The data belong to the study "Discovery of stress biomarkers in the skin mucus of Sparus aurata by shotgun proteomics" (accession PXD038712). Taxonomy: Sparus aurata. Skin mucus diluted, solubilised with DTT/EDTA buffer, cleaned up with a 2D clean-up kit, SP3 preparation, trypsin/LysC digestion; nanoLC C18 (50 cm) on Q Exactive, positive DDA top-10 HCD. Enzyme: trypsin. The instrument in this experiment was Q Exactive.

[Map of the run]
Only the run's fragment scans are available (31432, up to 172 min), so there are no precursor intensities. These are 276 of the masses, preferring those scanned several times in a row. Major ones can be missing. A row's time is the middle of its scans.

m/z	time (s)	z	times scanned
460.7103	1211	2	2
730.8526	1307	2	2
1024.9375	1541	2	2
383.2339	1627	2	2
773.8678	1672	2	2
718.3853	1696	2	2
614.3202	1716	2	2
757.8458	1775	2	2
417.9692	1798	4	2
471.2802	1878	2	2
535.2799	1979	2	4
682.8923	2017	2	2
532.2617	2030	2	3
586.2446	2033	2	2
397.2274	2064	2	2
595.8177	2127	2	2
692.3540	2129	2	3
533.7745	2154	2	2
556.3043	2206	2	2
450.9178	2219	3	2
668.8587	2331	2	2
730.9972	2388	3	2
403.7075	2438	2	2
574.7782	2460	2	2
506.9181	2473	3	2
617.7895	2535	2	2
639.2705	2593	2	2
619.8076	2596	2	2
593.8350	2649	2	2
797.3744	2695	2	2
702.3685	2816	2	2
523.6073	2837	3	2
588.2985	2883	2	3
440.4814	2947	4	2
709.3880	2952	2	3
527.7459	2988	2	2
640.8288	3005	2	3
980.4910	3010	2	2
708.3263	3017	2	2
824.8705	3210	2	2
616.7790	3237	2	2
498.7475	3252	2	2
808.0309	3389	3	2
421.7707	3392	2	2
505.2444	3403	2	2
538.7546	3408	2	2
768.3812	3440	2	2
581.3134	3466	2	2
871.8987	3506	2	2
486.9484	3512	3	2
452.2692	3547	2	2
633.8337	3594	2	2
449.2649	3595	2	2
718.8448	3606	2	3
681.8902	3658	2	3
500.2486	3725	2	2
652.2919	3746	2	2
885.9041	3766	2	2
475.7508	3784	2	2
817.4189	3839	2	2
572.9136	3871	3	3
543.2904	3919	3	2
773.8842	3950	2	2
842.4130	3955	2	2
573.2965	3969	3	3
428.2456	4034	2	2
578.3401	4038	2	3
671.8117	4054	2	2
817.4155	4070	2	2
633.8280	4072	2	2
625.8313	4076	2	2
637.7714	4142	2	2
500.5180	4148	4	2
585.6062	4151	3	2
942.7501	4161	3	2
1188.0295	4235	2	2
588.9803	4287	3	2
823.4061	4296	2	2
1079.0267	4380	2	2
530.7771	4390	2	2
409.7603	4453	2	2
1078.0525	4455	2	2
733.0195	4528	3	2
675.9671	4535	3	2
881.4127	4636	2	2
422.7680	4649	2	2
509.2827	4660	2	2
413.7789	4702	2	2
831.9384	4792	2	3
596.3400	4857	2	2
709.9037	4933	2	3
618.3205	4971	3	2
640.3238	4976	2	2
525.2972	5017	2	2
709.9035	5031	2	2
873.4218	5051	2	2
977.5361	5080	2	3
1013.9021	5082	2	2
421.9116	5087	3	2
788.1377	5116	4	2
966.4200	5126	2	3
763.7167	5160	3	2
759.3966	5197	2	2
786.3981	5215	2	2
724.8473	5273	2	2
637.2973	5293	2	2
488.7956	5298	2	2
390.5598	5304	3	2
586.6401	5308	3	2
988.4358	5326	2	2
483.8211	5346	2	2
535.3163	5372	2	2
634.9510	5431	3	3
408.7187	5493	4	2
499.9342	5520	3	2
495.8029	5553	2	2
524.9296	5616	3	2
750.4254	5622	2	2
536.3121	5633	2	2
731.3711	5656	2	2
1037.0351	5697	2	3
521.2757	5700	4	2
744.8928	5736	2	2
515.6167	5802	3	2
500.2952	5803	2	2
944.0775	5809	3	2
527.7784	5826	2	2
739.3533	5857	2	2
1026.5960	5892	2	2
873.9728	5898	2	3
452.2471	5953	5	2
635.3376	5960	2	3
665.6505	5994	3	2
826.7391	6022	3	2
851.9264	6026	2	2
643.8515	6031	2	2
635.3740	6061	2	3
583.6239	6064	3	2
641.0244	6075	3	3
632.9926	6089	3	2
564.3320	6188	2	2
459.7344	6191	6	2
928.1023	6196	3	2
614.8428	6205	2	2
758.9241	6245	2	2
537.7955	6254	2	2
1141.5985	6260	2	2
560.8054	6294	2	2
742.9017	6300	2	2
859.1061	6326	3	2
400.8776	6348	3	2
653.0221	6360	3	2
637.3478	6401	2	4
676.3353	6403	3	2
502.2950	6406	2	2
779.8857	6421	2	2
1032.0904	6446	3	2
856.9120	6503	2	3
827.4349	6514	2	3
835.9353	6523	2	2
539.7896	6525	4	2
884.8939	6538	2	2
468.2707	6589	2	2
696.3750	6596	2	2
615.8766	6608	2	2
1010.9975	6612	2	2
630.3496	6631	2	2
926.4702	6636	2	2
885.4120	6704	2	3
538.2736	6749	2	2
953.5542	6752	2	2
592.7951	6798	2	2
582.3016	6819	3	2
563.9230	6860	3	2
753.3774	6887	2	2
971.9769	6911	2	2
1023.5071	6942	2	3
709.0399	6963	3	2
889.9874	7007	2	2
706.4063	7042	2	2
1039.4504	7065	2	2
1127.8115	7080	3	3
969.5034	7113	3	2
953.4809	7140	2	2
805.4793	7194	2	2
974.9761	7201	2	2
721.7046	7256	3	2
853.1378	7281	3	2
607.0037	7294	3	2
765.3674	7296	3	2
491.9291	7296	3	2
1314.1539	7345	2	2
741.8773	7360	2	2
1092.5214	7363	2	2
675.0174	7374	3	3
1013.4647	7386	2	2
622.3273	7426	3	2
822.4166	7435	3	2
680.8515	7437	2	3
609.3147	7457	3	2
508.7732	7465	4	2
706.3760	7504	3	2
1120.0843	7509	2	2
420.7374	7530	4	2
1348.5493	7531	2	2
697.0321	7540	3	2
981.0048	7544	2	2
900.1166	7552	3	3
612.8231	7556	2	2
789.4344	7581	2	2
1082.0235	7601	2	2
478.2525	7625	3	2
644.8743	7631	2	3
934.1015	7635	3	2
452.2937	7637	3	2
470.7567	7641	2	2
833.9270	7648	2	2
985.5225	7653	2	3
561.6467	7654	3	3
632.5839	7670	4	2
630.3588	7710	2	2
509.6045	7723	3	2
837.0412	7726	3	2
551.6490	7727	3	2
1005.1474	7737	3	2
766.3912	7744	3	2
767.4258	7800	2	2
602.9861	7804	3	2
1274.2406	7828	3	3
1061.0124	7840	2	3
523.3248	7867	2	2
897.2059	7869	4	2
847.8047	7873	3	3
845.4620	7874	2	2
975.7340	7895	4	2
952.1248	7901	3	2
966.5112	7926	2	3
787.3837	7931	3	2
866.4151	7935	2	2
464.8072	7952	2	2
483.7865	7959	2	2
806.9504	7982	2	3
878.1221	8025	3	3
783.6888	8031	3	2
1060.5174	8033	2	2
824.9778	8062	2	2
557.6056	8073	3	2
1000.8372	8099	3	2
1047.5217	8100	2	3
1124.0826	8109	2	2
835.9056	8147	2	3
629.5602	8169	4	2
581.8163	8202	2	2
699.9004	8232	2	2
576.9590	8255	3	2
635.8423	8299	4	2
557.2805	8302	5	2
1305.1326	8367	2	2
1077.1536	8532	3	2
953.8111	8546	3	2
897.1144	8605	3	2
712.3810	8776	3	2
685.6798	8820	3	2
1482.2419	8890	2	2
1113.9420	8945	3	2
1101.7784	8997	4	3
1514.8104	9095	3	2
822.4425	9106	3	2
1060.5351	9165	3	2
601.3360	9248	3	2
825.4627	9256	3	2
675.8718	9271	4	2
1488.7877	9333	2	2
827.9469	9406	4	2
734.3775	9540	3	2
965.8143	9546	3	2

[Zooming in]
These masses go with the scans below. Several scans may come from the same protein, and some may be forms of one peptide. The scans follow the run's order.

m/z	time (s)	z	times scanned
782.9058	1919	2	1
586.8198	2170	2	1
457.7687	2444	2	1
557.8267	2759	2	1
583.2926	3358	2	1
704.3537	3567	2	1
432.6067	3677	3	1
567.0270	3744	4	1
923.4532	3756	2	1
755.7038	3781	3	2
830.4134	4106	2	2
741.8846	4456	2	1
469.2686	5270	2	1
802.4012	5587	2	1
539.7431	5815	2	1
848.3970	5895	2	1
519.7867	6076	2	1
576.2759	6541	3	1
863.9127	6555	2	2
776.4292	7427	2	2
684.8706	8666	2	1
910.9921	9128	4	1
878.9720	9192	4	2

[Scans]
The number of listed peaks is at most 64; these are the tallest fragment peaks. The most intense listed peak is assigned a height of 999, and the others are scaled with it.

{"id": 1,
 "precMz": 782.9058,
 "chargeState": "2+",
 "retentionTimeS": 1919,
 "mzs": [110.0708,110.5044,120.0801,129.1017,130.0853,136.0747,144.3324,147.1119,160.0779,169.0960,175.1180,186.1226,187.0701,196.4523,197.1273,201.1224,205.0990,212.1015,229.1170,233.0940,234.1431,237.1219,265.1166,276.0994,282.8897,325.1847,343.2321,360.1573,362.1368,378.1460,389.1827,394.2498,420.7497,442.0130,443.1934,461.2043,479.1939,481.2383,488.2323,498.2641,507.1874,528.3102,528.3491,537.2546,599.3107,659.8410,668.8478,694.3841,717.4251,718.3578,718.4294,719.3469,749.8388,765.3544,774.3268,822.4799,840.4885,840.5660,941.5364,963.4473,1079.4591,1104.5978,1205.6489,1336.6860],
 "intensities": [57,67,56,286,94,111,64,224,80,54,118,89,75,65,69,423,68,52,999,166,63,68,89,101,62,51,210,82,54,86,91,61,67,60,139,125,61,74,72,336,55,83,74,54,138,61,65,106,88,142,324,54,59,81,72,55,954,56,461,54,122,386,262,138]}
Ion assignments: 147.1119 (y1 +K); 343.2321 (y3 +PV); 528.3491 (y5 +GK); 840.4885 (y8 +PTN); 420.7497 (y8^2); 941.5364 (y9 +T); 1104.5978 (y10 +Y); 1205.6489 (y11 +T); 1336.6860 (y12 +M); 668.8478 (y12^2); 229.1170 (b2 +VE); 360.1573 (b3 +M); 461.2043 (b4 +T); 129.1017 (y1-H2O); 130.0853 (y1-NH3); 822.4799 (y8-H2O); 659.8410 (y12-H2O^2); 443.1934 (b4-H2O); 201.1224 (a2); 186.1226 (internal GK); 197.1273 (internal PV); 205.0990 (internal MT-CO); 233.0940 (internal MT); 237.1219 (internal TY-CO); 265.1166 (internal TY); 362.1368 (internal EMT); 498.2641 (internal PTNGK); 136.0747 (imm Y)
ID: VEMTYTPTNGKPVK
Confidence: 99%
From: Isocitrate dehydrogenase [NADP] (IDH1, A0A671YFF8)

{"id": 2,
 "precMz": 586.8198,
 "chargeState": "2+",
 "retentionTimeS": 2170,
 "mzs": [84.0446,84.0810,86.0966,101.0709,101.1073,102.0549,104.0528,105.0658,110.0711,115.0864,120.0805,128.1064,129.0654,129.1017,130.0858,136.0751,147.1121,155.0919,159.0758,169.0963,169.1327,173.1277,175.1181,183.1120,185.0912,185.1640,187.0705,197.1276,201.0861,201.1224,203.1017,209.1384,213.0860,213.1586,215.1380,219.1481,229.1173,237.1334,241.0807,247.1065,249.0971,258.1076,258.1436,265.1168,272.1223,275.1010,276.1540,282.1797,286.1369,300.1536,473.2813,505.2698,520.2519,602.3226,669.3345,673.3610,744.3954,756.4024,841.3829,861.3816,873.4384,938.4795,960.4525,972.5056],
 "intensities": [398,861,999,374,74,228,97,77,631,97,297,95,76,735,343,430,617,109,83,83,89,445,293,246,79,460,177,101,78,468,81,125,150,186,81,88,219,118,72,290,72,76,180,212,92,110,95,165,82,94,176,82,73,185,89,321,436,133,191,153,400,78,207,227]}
Ion assignments: 175.1181 (y1 +R); 473.2813 (y4 +AVQ); 602.3226 (y5 +E); 673.3610 (y6 +A); 744.3954 (y7 +A); 873.4384 (y8 +E); 972.5056 (y9 +V); 201.1224 (b2 +VT); 183.1120 (b2-H2O); 282.1797 (b3-H2O); 173.1277 (a2); 272.1223 (internal EAA); 300.1536 (internal VEA); 84.0446 (imm E-H2O); 101.0709 (imm Q); 102.0549 (imm E)
ID: VTVEAAEAVQR
Confidence: 99%
From: Isocitrate dehydrogenase [NADP] (IDH1, A0A671YFF8)

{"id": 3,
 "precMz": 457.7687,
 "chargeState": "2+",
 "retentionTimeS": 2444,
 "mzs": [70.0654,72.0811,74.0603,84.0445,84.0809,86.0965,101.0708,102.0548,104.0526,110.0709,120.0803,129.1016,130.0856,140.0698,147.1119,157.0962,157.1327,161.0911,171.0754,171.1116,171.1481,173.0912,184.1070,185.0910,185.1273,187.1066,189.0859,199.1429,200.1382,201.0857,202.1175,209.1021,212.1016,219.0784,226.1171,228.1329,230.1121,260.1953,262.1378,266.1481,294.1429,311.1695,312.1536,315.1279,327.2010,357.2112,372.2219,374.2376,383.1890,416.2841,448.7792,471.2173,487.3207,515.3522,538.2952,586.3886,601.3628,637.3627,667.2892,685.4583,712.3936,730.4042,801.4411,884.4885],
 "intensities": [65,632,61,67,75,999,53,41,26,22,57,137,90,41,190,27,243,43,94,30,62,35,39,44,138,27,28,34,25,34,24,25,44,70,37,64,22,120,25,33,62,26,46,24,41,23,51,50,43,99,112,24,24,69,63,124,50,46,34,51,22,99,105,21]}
Ion assignments: 147.1119 (y1 +K); 260.1953 (y2 +I); 374.2376 (y3 +N); 487.3207 (y4 +L); 601.3628 (y5 +N); 730.4042 (y6 +E); 801.4411 (y7 +A); 185.1273 (b2 +LA); 129.1016 (y1-H2O); 130.0856 (y1-NH3); 357.2112 (y3-NH3); 712.3936 (y6-H2O); 157.1327 (a2); 173.0912 (internal AE-CO); 200.1382 (internal NL-CO); 201.0857 (internal AE); 228.1329 (internal NL); 315.1279 (internal AEN); 471.2173 (internal ENLN); 84.0445 (imm E-H2O); 84.0809 (imm K-NH3); 86.0965 (imm L/I); 102.0548 (imm E)
ID: LAENLNIK
Confidence: 99%
From: Isocitrate dehydrogenase [NADP] (IDH1, A0A671YFF8)

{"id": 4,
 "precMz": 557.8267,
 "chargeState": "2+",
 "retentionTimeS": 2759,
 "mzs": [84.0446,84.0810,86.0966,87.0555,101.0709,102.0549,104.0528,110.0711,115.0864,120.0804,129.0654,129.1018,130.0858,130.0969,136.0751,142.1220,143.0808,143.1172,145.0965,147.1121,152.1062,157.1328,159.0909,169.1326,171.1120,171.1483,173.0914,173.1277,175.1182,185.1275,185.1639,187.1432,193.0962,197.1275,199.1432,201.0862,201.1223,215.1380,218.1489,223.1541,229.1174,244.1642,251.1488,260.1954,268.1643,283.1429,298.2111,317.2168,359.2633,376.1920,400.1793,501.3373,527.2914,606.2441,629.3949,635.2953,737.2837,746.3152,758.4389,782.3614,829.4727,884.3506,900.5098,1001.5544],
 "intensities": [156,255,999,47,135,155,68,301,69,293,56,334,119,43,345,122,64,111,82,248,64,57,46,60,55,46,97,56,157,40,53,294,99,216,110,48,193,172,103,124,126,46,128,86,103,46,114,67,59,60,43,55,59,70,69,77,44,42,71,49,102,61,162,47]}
Ion assignments: 147.1121 (y1 +K); 218.1489 (y2 +A); 317.2168 (y3 +V); 501.3373 (y5 +AL); 629.3949 (y6 +Q); 758.4389 (y7 +E); 829.4727 (y8 +A); 900.5098 (y9 +A); 1001.5544 (y10 +T); 215.1380 (b2 +LT); 129.1018 (y1-H2O); 130.0858 (y1-NH3); 201.1223 (y2-NH3); 197.1275 (b2-H2O); 268.1643 (b3-H2O); 187.1432 (a2); 400.1793 (internal AAEQ); 84.0446 (imm E-H2O); 84.0810 (imm K-NH3); 86.0966 (imm L/I); 101.0709 (imm Q); 102.0549 (imm E)
ID: LTAAEQALVAK
Confidence: 99%
From: Optineurin (OPTN, A0A671XLP5)
Likely interfering peptide: VEFMDDSNR [z=2] - 175.1182 (y1); 229.1174 (b2); 376.1920 (y3); 606.2441 (y5); 737.2837 (y6); 884.3506 (y7)

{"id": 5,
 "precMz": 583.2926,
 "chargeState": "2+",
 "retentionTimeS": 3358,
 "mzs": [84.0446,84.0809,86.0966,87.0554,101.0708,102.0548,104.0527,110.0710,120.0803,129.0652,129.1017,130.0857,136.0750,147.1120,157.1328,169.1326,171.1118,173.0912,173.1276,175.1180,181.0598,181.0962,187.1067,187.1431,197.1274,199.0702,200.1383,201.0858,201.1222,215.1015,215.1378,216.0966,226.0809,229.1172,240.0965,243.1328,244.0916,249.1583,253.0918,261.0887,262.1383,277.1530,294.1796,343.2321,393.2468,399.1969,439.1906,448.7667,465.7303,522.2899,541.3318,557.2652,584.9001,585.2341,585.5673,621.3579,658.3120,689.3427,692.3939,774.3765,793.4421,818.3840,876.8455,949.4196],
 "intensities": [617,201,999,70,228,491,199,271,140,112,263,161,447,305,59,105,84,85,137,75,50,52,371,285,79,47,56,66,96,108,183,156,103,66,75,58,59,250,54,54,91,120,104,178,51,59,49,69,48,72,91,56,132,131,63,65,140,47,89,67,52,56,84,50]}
Ion assignments: 147.1120 (y1 +K); 294.1796 (y2 +F); 393.2468 (y3 +V); 522.2899 (y4 +E); 621.3579 (y5 +V); 692.3939 (y6 +A); 793.4421 (y7 +T); 244.0916 (b2 +EN); 129.1017 (y1-H2O); 130.0857 (y1-NH3); 277.1530 (y2-NH3); 226.0809 (b2-H2O); 102.0548 (a1); 216.0966 (a2); 84.0446 (imm E-H2O); 84.0809 (imm K-NH3); 87.0554 (imm N); 120.0803 (imm F)
ID: ENETAVEVFK
Confidence: 99%
From: GTP-binding protein Rheb (rhebl1, A0A671TE61)

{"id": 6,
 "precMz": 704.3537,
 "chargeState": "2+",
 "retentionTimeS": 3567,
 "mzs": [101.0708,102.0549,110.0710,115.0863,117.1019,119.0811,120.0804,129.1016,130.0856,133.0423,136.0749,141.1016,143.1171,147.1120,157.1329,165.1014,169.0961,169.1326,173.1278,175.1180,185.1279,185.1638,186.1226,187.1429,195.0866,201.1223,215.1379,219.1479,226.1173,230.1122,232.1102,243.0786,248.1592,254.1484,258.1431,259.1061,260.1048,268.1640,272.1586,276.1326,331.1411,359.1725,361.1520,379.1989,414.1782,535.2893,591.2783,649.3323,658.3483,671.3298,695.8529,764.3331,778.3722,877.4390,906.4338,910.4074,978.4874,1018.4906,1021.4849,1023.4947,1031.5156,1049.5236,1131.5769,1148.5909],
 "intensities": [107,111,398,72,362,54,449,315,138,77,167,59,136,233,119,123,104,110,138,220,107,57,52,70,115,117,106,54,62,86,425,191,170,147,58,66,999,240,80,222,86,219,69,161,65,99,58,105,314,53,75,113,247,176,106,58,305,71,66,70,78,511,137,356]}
Ion assignments: 147.1120 (y1 +K); 248.1592 (y2 +T); 379.1989 (y3 +M); 535.2893 (y5 +GV); 649.3323 (y6 +N); 778.3722 (y7 +E); 877.4390 (y8 +V); 978.4874 (y9 +T); 1049.5236 (y10 +A); 1148.5909 (y11 +V); 260.1048 (b2 +VC[+57.0215]); 359.1725 (b3 +V); 129.1016 (y1-H2O); 130.0856 (y1-NH3); 1031.5156 (y10-H2O); 232.1102 (a2); 173.1278 (internal TV-CO); 201.1223 (internal TV); 254.1484 (internal VAT-H2O); 272.1586 (internal VAT); 331.1411 (internal C[+57.0215]VA); 102.0549 (imm E); 133.0423 (imm C(cam))
ID: VC[+57.0215]VATVENGVMTK
Confidence: 99%
From: isocitrate dehydrogenase (NADP(+)) (IDH2, A0A671WT70)

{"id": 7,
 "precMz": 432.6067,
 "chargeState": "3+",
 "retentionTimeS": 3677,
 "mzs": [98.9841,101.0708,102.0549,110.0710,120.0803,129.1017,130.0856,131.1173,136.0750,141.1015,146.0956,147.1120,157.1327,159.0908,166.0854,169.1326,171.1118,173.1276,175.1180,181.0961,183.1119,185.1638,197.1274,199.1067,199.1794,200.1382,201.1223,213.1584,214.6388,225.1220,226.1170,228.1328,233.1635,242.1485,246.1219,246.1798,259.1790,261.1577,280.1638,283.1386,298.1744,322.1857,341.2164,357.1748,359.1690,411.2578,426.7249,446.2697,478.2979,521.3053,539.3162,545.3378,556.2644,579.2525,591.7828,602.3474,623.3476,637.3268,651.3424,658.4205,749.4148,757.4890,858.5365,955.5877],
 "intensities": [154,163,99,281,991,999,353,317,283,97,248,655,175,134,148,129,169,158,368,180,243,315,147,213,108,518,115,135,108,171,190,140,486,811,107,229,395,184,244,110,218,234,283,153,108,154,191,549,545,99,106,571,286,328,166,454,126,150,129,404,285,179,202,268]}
Ion assignments: 147.1120 (y1 +K); 446.2697 (y4 +GNK); 545.3378 (y5 +V); 658.4205 (y6 +L); 757.4890 (y7 +V); 858.5365 (y8 +T); 955.5877 (y9 +P); 478.2979 (y9^2); 242.1485 (b2 +IQ); 341.2164 (b3 +V); 539.3162 (b5 +PT); 129.1017 (y1-H2O); 130.0856 (y1-NH3); 225.1220 (b2-NH3); 521.3053 (b5-H2O); 280.1638 (internal VPT-H2O); 298.1744 (internal VPT); 411.2578 (internal PTVL); 101.0708 (imm Q)
ID: IQVPTVLVGNKK
Confidence: 99%
From: GTP-binding protein Rheb (rhebl1, A0A671TE61)

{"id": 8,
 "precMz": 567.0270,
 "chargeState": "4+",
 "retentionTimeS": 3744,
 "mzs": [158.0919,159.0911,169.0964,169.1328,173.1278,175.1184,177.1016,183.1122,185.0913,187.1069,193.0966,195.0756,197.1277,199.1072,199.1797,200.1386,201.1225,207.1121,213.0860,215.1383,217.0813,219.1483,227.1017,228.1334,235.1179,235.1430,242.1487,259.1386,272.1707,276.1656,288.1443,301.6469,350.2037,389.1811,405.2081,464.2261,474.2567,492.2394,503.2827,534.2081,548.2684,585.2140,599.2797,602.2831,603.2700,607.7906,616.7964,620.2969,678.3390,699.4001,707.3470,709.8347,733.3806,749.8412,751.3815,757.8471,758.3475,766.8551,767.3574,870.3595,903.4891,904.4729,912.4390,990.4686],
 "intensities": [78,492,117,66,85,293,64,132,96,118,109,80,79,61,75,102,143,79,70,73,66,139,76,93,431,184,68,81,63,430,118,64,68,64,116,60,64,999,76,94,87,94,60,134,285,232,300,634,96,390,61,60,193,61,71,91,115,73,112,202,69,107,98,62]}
Ion assignments: 175.1184 (y1 +R); 276.1656 (y2 +T); 405.2081 (y3 +E); 492.2394 (y4 +S); 620.2969 (y5 +Q); 733.3806 (y6 +L); 235.1179 (b2 +HP); 616.7964 (b11^2); 709.8347 (b12^2 +W); 766.8551 (b13^2 +N); 158.0919 (y1-NH3); 259.1386 (y2-NH3); 602.2831 (y5-H2O); 603.2700 (y5-NH3); 301.6469 (y5-H2O^2); 288.1443 (b3-H2O); 607.7906 (b11-H2O^2); 757.8471 (b13-H2O^2); 758.3475 (b13-NH3^2); 169.0964 (internal PA); 197.1277 (internal LT-H2O); 199.1072 (internal PE-CO); 200.1386 (internal NL-CO); 215.1383 (internal LT); 217.0813 (internal SE); 227.1017 (internal PE); 228.1334 (internal NL); 242.1487 (internal LQ); 585.2140 (internal PENED); 159.0911 (imm W); 767.3574 (b13^2 M+1)
ID: HPALTKPENEDWNLQSETR
Confidence: 99%
From: Plastin-3 (LOC115568982, A0A671WPF7)

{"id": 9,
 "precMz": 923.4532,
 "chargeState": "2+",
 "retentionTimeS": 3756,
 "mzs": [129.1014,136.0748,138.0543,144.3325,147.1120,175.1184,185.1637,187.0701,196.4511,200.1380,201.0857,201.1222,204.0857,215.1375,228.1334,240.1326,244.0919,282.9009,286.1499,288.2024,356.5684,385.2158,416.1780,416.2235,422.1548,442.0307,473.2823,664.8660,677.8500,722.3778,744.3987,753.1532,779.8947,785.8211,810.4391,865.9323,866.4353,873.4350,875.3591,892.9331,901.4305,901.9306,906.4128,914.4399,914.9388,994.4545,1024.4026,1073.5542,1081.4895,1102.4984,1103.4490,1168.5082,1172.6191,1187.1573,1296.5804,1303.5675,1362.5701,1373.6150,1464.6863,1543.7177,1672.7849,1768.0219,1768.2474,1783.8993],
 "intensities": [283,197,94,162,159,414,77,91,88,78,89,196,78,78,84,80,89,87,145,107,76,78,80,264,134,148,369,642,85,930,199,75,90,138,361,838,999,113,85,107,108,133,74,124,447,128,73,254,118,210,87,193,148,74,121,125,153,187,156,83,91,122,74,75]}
Against scan 2, the neutral mass is about 673.27 Da heavier. Recurring here: scan 2's y1, y4, y7 and y8.
Ion assignments: 175.1184 (y1 +R); 473.2823 (y4 +AVQ); 744.3987 (y7 +AAE); 873.4350 (y8 +E); 1073.5542 (y10 +TV); 1172.6191 (y11 +V); 664.8660 (y12^2 +R); 722.3778 (y13^2 +D); 779.8947 (y14^2 +D); 865.9323 (y16^2 +AT); 187.0701 (b2 +DA); 1102.4984 (b10); 1373.6150 (b13 +AAE); 1543.7177 (b15 +AV); 286.1499 (y2-NH3); 385.2158 (y3-NH3); 914.4399 (precursor-H2O^2); 914.9388 (precursor-NH3^2); 200.1380 (internal VQ-CO); 201.0857 (internal EA); 201.1222 (internal VT); 228.1334 (internal VQ); 866.4353 (y16^2 M+1)
ID: DATDDRVTVEAAEAVQR
Confidence: 99%
From: Isocitrate dehydrogenase [NADP] (IDH1, A0A671YFF8)

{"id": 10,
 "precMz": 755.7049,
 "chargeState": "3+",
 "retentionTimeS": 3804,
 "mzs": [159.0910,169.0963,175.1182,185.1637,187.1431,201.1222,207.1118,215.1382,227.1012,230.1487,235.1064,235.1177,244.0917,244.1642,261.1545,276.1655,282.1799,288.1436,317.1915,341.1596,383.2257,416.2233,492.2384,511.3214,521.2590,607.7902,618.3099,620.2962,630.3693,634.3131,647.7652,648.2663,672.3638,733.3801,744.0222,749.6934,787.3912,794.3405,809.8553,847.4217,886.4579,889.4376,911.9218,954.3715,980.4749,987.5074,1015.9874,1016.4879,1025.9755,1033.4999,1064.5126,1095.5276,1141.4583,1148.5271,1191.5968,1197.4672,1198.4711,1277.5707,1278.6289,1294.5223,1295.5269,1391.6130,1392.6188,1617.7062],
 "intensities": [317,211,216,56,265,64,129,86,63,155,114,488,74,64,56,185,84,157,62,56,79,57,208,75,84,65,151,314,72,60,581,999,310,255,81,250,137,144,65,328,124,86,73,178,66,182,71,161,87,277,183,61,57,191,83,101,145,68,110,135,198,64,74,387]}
Same neutral mass as scan 8, at another charge. Recurring here: scan 8's b2, y1, y2, y4, y5 and y6.
Ion assignments: 175.1182 (y1 +R); 276.1655 (y2 +T); 492.2384 (y4 +SE); 620.2962 (y5 +Q); 733.3801 (y6 +L); 847.4217 (y7 +N); 1033.4999 (y8 +W); 1148.5271 (y9 +D); 1277.5707 (y10 +E); 1391.6130 (y11 +N); 1617.7062 (y13 +PE); 980.4749 (y16^2 +LTK); 1015.9874 (y17^2 +A); 1064.5126 (y18^2 +P); 235.1177 (b2 +HP); 288.1436 (b3-H2O); 630.3693 (b6-H2O); 607.7902 (b11-H2O^2); 749.6934 (precursor-H2O^3); 169.0963 (internal PA); 187.1431 (internal LT-CO); 215.1382 (internal LT); 227.1012 (internal PE); 230.1487 (internal TK); 244.0917 (internal EN); 282.1799 (internal PAL); 383.2257 (internal PALT); 511.3214 (internal PALTK); 159.0910 (imm W); 1016.4879 (y17^2 M+1); 1392.6188 (y11 M+1)
ID: HPALTKPENEDWNLQSETR
Confidence: 99%
From: Plastin-3 (LOC115568982, A0A671WPF7)

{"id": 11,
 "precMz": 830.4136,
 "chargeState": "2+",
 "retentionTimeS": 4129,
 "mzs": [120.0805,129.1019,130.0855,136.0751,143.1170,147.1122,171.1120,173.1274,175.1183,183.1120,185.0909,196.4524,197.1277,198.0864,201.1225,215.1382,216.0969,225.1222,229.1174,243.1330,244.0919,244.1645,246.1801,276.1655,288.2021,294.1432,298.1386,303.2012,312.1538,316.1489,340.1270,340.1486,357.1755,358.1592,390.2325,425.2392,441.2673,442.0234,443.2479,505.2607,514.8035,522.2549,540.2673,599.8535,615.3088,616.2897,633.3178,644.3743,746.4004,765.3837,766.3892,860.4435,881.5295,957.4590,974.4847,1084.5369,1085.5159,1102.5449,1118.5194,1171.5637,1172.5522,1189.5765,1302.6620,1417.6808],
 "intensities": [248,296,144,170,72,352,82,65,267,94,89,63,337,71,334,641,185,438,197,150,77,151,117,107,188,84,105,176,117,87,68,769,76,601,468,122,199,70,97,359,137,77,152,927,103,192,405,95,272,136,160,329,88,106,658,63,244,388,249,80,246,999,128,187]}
Ion assignments: 147.1122 (y1 +K); 246.1801 (y2 +V); 303.2012 (y3 +G); 390.2325 (y4 +S); 505.2607 (y5 +D); 633.3178 (y6 +Q); 746.4004 (y7 +L); 1102.5449 (y10 +NNQ); 1189.5765 (y11 +S); 1302.6620 (y12 +L); 1417.6808 (y13 +D); 243.1330 (b2 +EL); 358.1592 (b3 +D); 129.1019 (y1-H2O); 130.0855 (y1-NH3); 615.3088 (y6-H2O); 616.2897 (y6-NH3); 1084.5369 (y10-H2O); 1085.5159 (y10-NH3); 1171.5637 (y11-H2O); 1172.5522 (y11-NH3); 225.1222 (b2-H2O); 340.1486 (b3-H2O); 540.2673 (b5-H2O); 215.1382 (a2); 173.1274 (internal LS-CO); 183.1120 (internal LS-H2O); 201.1225 (internal LS); 216.0969 (internal QD-CO); 229.1174 (internal LD); 244.0919 (internal QD); 298.1386 (internal DLS-H2O); 316.1489 (internal DLS); 357.1755 (internal LQD)
ID: ELDLSNNQLQDSGVK
Confidence: 98%
From: NACHT domain-containing protein (A0A671VAD0)

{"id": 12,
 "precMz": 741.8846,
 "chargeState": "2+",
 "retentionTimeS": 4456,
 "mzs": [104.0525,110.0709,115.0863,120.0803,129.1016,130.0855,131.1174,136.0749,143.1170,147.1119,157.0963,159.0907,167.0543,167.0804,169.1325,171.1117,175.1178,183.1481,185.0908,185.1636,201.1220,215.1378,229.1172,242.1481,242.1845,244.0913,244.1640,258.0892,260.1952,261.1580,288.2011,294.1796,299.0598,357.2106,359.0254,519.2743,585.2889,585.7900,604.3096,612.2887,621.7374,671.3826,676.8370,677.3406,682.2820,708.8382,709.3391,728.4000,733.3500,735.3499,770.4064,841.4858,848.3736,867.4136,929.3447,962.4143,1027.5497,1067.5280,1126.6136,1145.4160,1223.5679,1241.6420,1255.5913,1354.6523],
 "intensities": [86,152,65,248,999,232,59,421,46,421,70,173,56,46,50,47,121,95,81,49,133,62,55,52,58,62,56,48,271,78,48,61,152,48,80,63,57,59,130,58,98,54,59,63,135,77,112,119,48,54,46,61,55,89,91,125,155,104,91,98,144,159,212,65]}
Ion assignments: 147.1119 (y1 +K); 260.1952 (y2 +I); 519.2743 (y5 +SGD); 867.4136 (y8 +SNF); 1067.5280 (y10 +SI); 1255.5913 (y12 +GM); 1354.6523 (y13 +V); 1223.5679 (b12); 612.2887 (b12^2); 129.1016 (y1-H2O); 130.0855 (y1-NH3); 242.1845 (y2-H2O); 357.2106 (y3-H2O); 104.0525 (imm M); 120.0803 (imm F)
ID: KVGMSISNFSGDIK
Confidence: 99%
From: Plastin-3 (LOC115568982, A0A671WPF7)

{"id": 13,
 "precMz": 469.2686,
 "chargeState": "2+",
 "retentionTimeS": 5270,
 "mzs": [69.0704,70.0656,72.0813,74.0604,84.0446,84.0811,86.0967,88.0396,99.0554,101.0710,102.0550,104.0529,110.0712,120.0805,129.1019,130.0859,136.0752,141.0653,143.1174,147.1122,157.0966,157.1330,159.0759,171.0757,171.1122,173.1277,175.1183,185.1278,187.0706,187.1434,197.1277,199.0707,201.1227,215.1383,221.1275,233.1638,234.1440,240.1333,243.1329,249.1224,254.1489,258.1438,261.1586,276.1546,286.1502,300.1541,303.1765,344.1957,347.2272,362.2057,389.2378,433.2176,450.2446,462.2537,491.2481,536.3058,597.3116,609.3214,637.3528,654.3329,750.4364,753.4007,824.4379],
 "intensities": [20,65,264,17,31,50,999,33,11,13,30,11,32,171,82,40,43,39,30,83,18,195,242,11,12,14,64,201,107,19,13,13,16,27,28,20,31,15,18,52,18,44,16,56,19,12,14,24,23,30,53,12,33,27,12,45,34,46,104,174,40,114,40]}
Ion assignments: 175.1183 (y1 +R); 303.1765 (y2 +Q); 450.2446 (y3 +F); 597.3116 (y4 +F); 654.3329 (y5 +G); 753.4007 (y6 +V); 824.4379 (y7 +A); 185.1278 (b2 +LA); 286.1502 (y2-NH3); 433.2176 (y3-NH3); 157.1330 (a2); 129.1019 (internal VG-CO); 143.1174 (internal AV-CO); 157.0966 (internal VG); 171.1122 (internal AV); 72.0813 (imm V); 84.0446 (imm Q-NH3); 86.0967 (imm L/I); 101.0710 (imm Q); 120.0805 (imm F)
ID: LAVGFFQR
Confidence: 99%
From: NADPH oxidase activator 1 (A0A671WS66)
Likely interfering peptide: DAITFLEK [z=2] - 147.1122 (y1); 187.0706 (b2); 276.1546 (y2); 300.1541 (b3); 389.2378 (y3); 536.3058 (y4); 637.3528 (y5); 750.4364 (y6)

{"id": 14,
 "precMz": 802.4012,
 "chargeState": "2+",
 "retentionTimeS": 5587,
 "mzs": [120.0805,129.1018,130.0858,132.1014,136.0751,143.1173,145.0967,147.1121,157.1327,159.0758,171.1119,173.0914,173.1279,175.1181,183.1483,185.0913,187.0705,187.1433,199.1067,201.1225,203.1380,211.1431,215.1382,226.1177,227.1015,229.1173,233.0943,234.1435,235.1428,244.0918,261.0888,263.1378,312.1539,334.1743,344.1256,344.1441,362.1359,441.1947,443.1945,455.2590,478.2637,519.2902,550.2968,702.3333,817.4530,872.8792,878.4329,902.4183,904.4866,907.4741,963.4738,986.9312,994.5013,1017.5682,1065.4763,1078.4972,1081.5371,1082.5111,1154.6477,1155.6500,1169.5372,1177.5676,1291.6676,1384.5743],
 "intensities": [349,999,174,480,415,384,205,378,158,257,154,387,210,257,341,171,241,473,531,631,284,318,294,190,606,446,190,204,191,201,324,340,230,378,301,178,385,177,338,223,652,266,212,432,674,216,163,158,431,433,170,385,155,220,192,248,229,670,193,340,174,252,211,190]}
Ion assignments: 147.1121 (y1 +K); 234.1435 (y2 +S); 478.2637 (y4 +PF); 963.4738 (y8); 1078.4972 (y9 +D); 1177.5676 (y10 +V); 702.3333 (y12^2 +PE); 201.1225 (b2 +IS); 129.1018 (y1-H2O); 130.0858 (y1-NH3); 173.1279 (a2); 120.0805 (imm F)
ID: ISPEVDEDQLPFSK
Confidence: 90%
From: Kinase suppressor of ras 1b (KSR1, A0A671VPA2)

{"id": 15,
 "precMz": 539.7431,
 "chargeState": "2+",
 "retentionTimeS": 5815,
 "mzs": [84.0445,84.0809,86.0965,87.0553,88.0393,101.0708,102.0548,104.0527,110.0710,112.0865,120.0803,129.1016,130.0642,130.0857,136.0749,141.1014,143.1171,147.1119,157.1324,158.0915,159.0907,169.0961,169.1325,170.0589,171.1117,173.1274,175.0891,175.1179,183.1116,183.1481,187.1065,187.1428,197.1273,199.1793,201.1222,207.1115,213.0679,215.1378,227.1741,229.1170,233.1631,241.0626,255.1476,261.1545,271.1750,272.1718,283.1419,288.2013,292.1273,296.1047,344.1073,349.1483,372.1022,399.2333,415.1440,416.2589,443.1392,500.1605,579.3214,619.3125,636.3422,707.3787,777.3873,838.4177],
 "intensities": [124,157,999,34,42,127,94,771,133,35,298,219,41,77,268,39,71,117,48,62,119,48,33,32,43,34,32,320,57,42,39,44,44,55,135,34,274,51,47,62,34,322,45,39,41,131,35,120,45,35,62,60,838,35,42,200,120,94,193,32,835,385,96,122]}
Ion assignments: 175.1179 (y1 +R); 288.2013 (y2 +I); 416.2589 (y3 +Q); 579.3214 (y4 +Y); 636.3422 (y5 +G); 707.3787 (y6 +A); 838.4177 (y7 +M); 241.0626 (b2 +C[+39.9949]P); 372.1022 (b3 +M); 443.1392 (b4 +A); 500.1605 (b5 +G); 158.0915 (y1-NH3); 271.1750 (y2-NH3); 399.2333 (y3-NH3); 619.3125 (y5-NH3); 213.0679 (a2); 344.1073 (a3); 415.1440 (a4); 292.1273 (internal YQ); 349.1483 (internal GYQ); 84.0445 (imm Q-NH3); 86.0965 (imm L/I); 101.0708 (imm Q); 104.0527 (imm M); 112.0865 (imm R-NH3); 136.0749 (imm Y)
ID: C[+39.9949]PMAGYQIR
Confidence: 75%
From: Plastin-3 (LOC115568982, A0A671WPF7), if the peptide is right

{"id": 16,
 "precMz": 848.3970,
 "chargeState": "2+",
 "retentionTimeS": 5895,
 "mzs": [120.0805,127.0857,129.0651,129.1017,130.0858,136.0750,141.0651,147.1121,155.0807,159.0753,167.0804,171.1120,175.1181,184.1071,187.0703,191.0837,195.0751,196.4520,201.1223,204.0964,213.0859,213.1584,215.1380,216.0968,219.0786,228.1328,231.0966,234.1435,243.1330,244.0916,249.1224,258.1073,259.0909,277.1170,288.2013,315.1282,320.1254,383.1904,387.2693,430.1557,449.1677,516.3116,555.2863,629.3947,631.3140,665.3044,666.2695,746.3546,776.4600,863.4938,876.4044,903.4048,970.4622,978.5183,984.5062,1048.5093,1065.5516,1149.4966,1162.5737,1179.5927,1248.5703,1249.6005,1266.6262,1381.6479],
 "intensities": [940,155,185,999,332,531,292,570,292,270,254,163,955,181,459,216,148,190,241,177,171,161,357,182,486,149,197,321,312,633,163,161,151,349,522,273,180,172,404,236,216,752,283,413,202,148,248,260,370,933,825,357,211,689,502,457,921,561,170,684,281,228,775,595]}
Ion assignments: 175.1181 (y1 +R); 288.2013 (y2 +I); 387.2693 (y3 +V); 516.3116 (y4 +E); 629.3947 (y5 +I); 776.4600 (y6 +F); 863.4938 (y7 +S); 978.5183 (y8 +D); 1065.5516 (y9 +S); 1179.5927 (y10 +N); 1266.6262 (y11 +S); 1381.6479 (y12 +D); 187.0703 (b2 +AD); 315.1282 (b3 +Q); 430.1557 (b4 +D); 1162.5737 (y10-NH3); 1249.6005 (y11-NH3); 746.3546 (y13-H2O^2); 159.0753 (a2); 213.1584 (internal VI); 215.1380 (internal IE-CO); 216.0968 (internal DQ-CO); 243.1330 (internal IE); 244.0916 (internal DQ); 120.0805 (imm F)
ID: ADQDSNSDSFIEVIR
Confidence: 99%
From: Optineurin (OPTN, A0A671XLP5)

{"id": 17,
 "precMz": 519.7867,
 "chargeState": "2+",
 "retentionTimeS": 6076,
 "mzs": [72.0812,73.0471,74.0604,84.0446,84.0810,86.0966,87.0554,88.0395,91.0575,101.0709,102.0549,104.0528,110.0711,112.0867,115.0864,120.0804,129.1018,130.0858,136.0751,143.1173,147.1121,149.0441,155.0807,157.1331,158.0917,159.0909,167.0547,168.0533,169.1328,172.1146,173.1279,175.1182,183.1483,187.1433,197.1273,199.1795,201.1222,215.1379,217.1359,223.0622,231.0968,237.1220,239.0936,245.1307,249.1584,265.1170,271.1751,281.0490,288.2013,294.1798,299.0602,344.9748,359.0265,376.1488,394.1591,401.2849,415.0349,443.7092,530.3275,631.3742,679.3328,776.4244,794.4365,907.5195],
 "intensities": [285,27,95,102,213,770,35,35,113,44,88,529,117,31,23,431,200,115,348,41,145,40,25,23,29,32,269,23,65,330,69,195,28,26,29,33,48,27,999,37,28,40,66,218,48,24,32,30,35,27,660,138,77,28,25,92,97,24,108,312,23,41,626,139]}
Ion assignments: 175.1182 (y1 +R); 288.2013 (y2 +L); 401.2849 (y3 +L); 530.3275 (y4 +E); 631.3742 (y5 +T); 794.4365 (y6 +Y); 907.5195 (y7 +L); 245.1307 (b2 +ML); 158.0917 (y1-NH3); 271.1751 (y2-NH3); 776.4244 (y6-H2O); 217.1359 (a2); 231.0968 (internal TE); 237.1220 (internal YT-CO); 265.1170 (internal YT); 376.1488 (internal YTE-H2O); 394.1591 (internal YTE); 74.0604 (imm T); 84.0446 (imm E-H2O); 86.0966 (imm L/I); 102.0549 (imm E); 104.0528 (imm M); 112.0867 (imm R-NH3); 136.0751 (imm Y)
ID: MLYTELLR
Confidence: 99%
From: NADPH oxidase activator 1 (A0A671WS66)

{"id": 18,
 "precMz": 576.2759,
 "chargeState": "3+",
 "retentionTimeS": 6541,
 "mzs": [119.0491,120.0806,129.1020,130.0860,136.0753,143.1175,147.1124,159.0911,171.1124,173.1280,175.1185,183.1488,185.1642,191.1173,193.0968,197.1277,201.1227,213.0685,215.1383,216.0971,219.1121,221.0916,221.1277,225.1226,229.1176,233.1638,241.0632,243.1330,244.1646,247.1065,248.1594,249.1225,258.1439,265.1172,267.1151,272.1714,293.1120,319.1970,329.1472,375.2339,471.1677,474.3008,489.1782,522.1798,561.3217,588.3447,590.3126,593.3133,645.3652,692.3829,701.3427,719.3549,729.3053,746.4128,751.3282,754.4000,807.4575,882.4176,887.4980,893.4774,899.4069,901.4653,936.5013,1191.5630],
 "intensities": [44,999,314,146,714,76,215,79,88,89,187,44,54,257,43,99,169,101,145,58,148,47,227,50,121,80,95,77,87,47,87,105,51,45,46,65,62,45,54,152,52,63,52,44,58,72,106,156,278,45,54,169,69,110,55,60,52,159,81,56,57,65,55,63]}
Ion assignments: 147.1124 (y1 +K); 248.1594 (y2 +T); 590.3126 (y5 +NDL); 719.3549 (y6 +E); 882.4176 (y7 +Y); 229.1176 (b2 +VE); 129.1020 (y1-H2O); 130.0860 (y1-NH3); 701.3427 (y6-H2O); 201.1227 (a2); 522.1798 (internal YEND); 136.0753 (imm Y)
ID: VEVDMTGLYENDLTK
Confidence: 90%
From: Plastin-3 (LOC115568982, A0A671WPF7)

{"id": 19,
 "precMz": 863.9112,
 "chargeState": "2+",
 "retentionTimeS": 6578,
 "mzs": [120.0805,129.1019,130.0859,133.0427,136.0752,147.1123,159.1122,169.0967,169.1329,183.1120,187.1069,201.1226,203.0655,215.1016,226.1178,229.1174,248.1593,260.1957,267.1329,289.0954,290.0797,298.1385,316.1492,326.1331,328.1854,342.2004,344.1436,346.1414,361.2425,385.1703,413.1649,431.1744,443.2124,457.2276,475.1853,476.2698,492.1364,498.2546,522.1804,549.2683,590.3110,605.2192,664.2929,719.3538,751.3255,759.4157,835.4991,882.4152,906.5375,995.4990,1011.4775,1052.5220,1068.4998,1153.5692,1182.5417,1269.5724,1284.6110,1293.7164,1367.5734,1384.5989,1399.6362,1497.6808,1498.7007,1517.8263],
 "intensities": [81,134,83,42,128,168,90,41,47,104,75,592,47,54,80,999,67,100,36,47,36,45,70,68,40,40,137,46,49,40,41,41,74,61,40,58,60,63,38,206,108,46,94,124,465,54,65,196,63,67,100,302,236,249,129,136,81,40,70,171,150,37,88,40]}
Same neutral mass as scan 18, in a different charge state. The peaks in common include that scan's b2, y1, y2, y5, y6 and y7.
Ion assignments: 147.1123 (y1 +K); 248.1593 (y2 +T); 361.2425 (y3 +L); 476.2698 (y4 +D); 590.3110 (y5 +N); 719.3538 (y6 +E); 882.4152 (y7 +Y); 995.4990 (y8 +L); 498.2546 (y8^2); 1052.5220 (y9 +G); 1153.5692 (y10 +T); 1284.6110 (y11 +M); 1399.6362 (y12 +D); 1498.7007 (y13 +V); 229.1174 (b2 +VE); 328.1854 (b3 +V); 443.2124 (b4 +D); 129.1019 (y1-H2O); 130.0859 (y1-NH3); 201.1226 (a2); 187.1069 (internal VD-CO); 215.1016 (internal VD); 326.1331 (internal EVD-H2O); 344.1436 (internal EVD); 346.1414 (internal VDM); 475.1853 (internal EVDM); 522.1804 (internal YEND); 136.0752 (imm Y)
ID: VEVDMTGLYENDLTK
Confidence: 99%
From: Plastin-3 (LOC115568982, A0A671WPF7)

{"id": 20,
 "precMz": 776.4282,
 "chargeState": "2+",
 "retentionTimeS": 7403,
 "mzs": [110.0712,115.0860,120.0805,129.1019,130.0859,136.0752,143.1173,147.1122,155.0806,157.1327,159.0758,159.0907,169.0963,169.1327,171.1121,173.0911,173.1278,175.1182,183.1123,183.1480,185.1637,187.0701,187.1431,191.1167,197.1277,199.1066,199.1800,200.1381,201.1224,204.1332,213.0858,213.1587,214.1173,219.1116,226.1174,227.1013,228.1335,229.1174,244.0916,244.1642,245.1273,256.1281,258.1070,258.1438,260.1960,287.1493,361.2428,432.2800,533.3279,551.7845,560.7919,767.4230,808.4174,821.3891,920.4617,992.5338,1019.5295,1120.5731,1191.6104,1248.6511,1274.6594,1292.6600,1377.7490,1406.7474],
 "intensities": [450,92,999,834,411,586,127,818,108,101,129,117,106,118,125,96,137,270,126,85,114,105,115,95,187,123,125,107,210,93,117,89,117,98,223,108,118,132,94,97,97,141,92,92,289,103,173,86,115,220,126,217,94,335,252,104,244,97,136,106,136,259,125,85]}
Ion assignments: 147.1122 (y1 +K); 260.1960 (y2 +L); 361.2428 (y3 +T); 432.2800 (y4 +A); 533.3279 (y5 +T); 821.3891 (b7); 920.4617 (b8 +V); 1019.5295 (b9 +V); 1120.5731 (b10 +T); 560.7919 (b10^2); 1191.6104 (b11 +A); 1292.6600 (b12 +T); 129.1019 (y1-H2O); 130.0859 (y1-NH3); 287.1493 (b2-NH3); 551.7845 (b10-H2O^2); 1274.6594 (b12-H2O); 767.4230 (precursor-H2O^2); 155.0806 (internal GP); 173.0911 (internal TA); 173.1278 (internal VT-CO); 183.1123 (internal VT-H2O); 201.1224 (internal VT); 245.1273 (internal PF); 120.0805 (imm F)
ID: FRGPFTDVVTATLK
Confidence: 99%
From: VAMP associated protein B and C (VAPB, A0A671VWK3)

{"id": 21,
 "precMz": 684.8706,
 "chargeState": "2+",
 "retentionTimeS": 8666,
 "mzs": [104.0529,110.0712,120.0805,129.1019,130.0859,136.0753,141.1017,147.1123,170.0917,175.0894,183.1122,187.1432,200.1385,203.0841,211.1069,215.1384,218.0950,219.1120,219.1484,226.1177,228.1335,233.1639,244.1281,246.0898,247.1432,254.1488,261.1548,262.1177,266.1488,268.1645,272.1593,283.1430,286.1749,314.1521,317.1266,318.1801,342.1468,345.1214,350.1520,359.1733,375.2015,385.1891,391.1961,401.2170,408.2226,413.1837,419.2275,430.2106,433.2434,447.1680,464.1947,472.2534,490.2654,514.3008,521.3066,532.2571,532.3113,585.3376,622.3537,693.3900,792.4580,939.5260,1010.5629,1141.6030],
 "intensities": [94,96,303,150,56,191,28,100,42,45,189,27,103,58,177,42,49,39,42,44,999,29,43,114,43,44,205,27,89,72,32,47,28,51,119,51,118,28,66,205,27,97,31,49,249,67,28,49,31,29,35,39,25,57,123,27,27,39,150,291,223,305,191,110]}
Ion assignments: 147.1123 (y1 +K); 261.1548 (y2 +N); 408.2226 (y3 +F); 521.3066 (y4 +L); 622.3537 (y5 +T); 693.3900 (y6 +A); 792.4580 (y7 +V); 939.5260 (y8 +F); 1010.5629 (y9 +A); 1141.6030 (y10 +M); 228.1335 (b2 +LN); 359.1733 (b3 +M); 430.2106 (b4 +A); 129.1019 (y1-H2O); 130.0859 (y1-NH3); 244.1281 (y2-NH3); 391.1961 (y3-NH3); 211.1069 (b2-NH3); 342.1468 (b3-NH3); 413.1837 (b4-NH3); 200.1385 (a2); 175.0894 (internal MA-CO); 187.1432 (internal TL-CO); 203.0841 (internal MA); 215.1384 (internal TL); 218.0950 (internal NM-CO); 219.1120 (internal AF); 219.1484 (internal FV-CO); 246.0898 (internal NM); 247.1432 (internal FV); 254.1488 (internal VAT-H2O); 262.1177 (internal FN); 268.1645 (internal ATL-H2O); 272.1593 (internal VAT); 286.1749 (internal ATL); 317.1266 (internal NMA); 318.1801 (internal AFV); 350.1520 (internal MAF); 375.2015 (internal LFN); 419.2275 (internal FVAT); 433.2434 (internal ATLF); 464.1947 (internal NMAF); 104.0529 (imm M); 120.0805 (imm F)
ID: LNMAFVATLFNK
Confidence: 99%
From: Plastin-3 (LOC115568982, A0A671WPF7)

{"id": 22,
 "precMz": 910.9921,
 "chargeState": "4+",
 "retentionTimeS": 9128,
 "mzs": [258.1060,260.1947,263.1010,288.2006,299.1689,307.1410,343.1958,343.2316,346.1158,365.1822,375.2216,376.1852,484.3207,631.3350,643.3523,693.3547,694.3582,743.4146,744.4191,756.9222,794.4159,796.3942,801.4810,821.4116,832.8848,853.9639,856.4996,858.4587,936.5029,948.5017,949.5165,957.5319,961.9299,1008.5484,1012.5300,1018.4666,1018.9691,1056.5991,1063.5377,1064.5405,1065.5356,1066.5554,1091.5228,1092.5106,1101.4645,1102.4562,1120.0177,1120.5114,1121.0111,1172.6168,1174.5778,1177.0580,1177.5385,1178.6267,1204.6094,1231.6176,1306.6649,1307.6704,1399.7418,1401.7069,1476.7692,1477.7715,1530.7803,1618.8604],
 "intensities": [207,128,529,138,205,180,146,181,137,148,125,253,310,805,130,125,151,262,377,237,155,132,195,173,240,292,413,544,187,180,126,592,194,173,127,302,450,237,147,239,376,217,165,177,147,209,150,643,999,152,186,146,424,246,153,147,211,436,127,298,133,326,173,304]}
Ion assignments: 260.1947 (y2 +LK); 375.2216 (y3 +D); 631.3350 (y6 +GAQ); 744.4191 (y7 +I); 858.4587 (y8 +N); 957.5319 (y9 +V); 1056.5991 (y10 +V); 1401.7069 (y13 +GC[+57.0215]Q); 343.2316 (b3 +KLT); 801.4810 (b7); 1172.6168 (b10 +QEN); 643.3523 (b11^2 +L); 1399.7418 (b12 +N); 756.9222 (b13^2 +L); 949.5165 (b17^2); 299.1689 (internal NLA); 343.1958 (internal TIQ); 346.1158 (internal GC[+57.0215]Q)
ID: KLTPFTIQENLNLALNSASAIGC[+57.0215]QVVNIGAQDLK
Confidence: 90%
From: Plastin-3 (LOC115568982, A0A671WPF7)

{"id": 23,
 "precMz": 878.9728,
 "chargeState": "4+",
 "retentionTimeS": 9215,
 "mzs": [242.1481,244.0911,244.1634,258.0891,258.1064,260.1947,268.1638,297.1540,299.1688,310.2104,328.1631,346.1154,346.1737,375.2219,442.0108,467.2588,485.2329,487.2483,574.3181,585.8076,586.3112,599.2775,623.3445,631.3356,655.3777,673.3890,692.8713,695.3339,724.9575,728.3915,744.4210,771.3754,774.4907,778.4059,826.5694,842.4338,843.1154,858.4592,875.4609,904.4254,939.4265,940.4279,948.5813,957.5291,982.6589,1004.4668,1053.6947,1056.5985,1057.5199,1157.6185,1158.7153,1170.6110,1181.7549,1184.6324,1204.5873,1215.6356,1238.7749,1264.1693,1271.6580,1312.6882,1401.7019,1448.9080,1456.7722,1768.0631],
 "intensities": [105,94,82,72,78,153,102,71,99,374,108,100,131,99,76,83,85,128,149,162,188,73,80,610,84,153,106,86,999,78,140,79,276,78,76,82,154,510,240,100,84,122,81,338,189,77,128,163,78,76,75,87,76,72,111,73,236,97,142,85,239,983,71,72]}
Against scan 22, this peptide measures about 128.08 Da lighter. The peaks in common include scan 22's y2, y3, y6, y7, y8, y9, y10 and y13. Moved by the same mass: scan 22's b7 to 673.3890 (b6 here), b12 to 1271.6580 (b11 here).
Ion assignments: 260.1947 (y2 +LK); 375.2219 (y3 +D); 574.3181 (y5 +AQ); 631.3356 (y6 +G); 744.4210 (y7 +I); 858.4592 (y8 +N); 957.5291 (y9 +V); 1056.5985 (y10 +V); 1401.7019 (y13 +GC[+57.0215]Q); 673.3890 (b6); 1157.6185 (b10); 1271.6580 (b11 +N); 655.3777 (b6-H2O); 242.1481 (internal AIG); 299.1688 (internal NLA); 328.1631 (internal TPF-H2O); 346.1154 (internal GC[+57.0215]Q); 346.1737 (internal TPF); 485.2329 (internal IQEN)
ID: LTPFTIQENLNLALNSASAIGC[+57.0215]QVVNIGAQDLK
Confidence: 90%
From: Plastin-3 (LOC115568982, A0A671WPF7)

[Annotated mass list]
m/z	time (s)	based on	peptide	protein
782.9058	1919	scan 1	VEMTYTPTNGKPVK	IDH1
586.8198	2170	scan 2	VTVEAAEAVQR	IDH1
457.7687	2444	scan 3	LAENLNIK	IDH1
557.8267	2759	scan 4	LTAAEQALVAK	OPTN
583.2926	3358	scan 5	ENETAVEVFK	rhebl1
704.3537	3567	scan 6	VC[+57.0215]VATVENGVMTK	IDH2
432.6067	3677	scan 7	IQVPTVLVGNKK	rhebl1
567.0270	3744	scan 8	HPALTKPENEDWNLQSETR	Plastin-3 (A0A671WPF7)
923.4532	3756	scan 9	DATDDRVTVEAAEAVQR	IDH1
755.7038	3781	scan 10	HPALTKPENEDWNLQSETR	Plastin-3 (A0A671WPF7)
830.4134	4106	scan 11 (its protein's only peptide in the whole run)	ELDLSNNQLQDSGVK	NACHT domain-containing protein (A0A671VAD0) (rests on one peptide)
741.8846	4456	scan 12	KVGMSISNFSGDIK	Plastin-3 (A0A671WPF7)
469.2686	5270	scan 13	LAVGFFQR	NADPH oxidase activator 1 (A0A671WS66)
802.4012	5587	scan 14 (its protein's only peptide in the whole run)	ISPEVDEDQLPFSK	KSR1 (rests on one peptide)
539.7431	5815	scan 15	C[+39.9949]PMAGYQIR (uncertain)	Plastin-3 (A0A671WPF7), if the peptide is right
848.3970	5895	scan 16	ADQDSNSDSFIEVIR	OPTN
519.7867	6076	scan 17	MLYTELLR	NADPH oxidase activator 1 (A0A671WS66)
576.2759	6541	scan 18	VEVDMTGLYENDLTK	Plastin-3 (A0A671WPF7)
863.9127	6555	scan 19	VEVDMTGLYENDLTK	Plastin-3 (A0A671WPF7)
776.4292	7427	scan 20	FRGPFTDVVTATLK	VAPB
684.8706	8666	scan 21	LNMAFVATLFNK	Plastin-3 (A0A671WPF7)
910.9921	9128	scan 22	KLTPFTIQENLNLALNSASAIGC[+57.0215]QVVNIGAQDLK	Plastin-3 (A0A671WPF7)
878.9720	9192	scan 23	LTPFTIQENLNLALNSASAIGC[+57.0215]QVVNIGAQDLK	Plastin-3 (A0A671WPF7)

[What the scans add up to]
- Scans 1, 2, 3 and 9: 4 peptides of Isocitrate dehydrogenase [NADP] (IDH1, A0A671YFF8). These scans cover residues 56-72, 158-171 and 406-413 of its 420 residues.
- Scans 4 and 16: 2 peptides of Optineurin (OPTN, A0A671XLP5). These scans cover residues 148-162 and 396-406 of its 544 residues.
- Scans 5 and 7: 2 peptides of GTP-binding protein Rheb (rhebl1, A0A671TE61). These scans cover residues 110-121 and 152-161 of its 184 residues.
- Scans 8, 10, 12, 18, 19, 21, 22 and 23: 6 peptides of Plastin-3 (LOC115568982, A0A671WPF7). These scans cover residues 165-198, 261-274, 305-319 and 349-379 of its 612 residues. Scan 15 may belong here too.
- Scans 13 and 17: 2 peptides of NADPH oxidase activator 1 (A0A671WS66). These scans cover residues 1-8 and 70-77 of its 337 residues.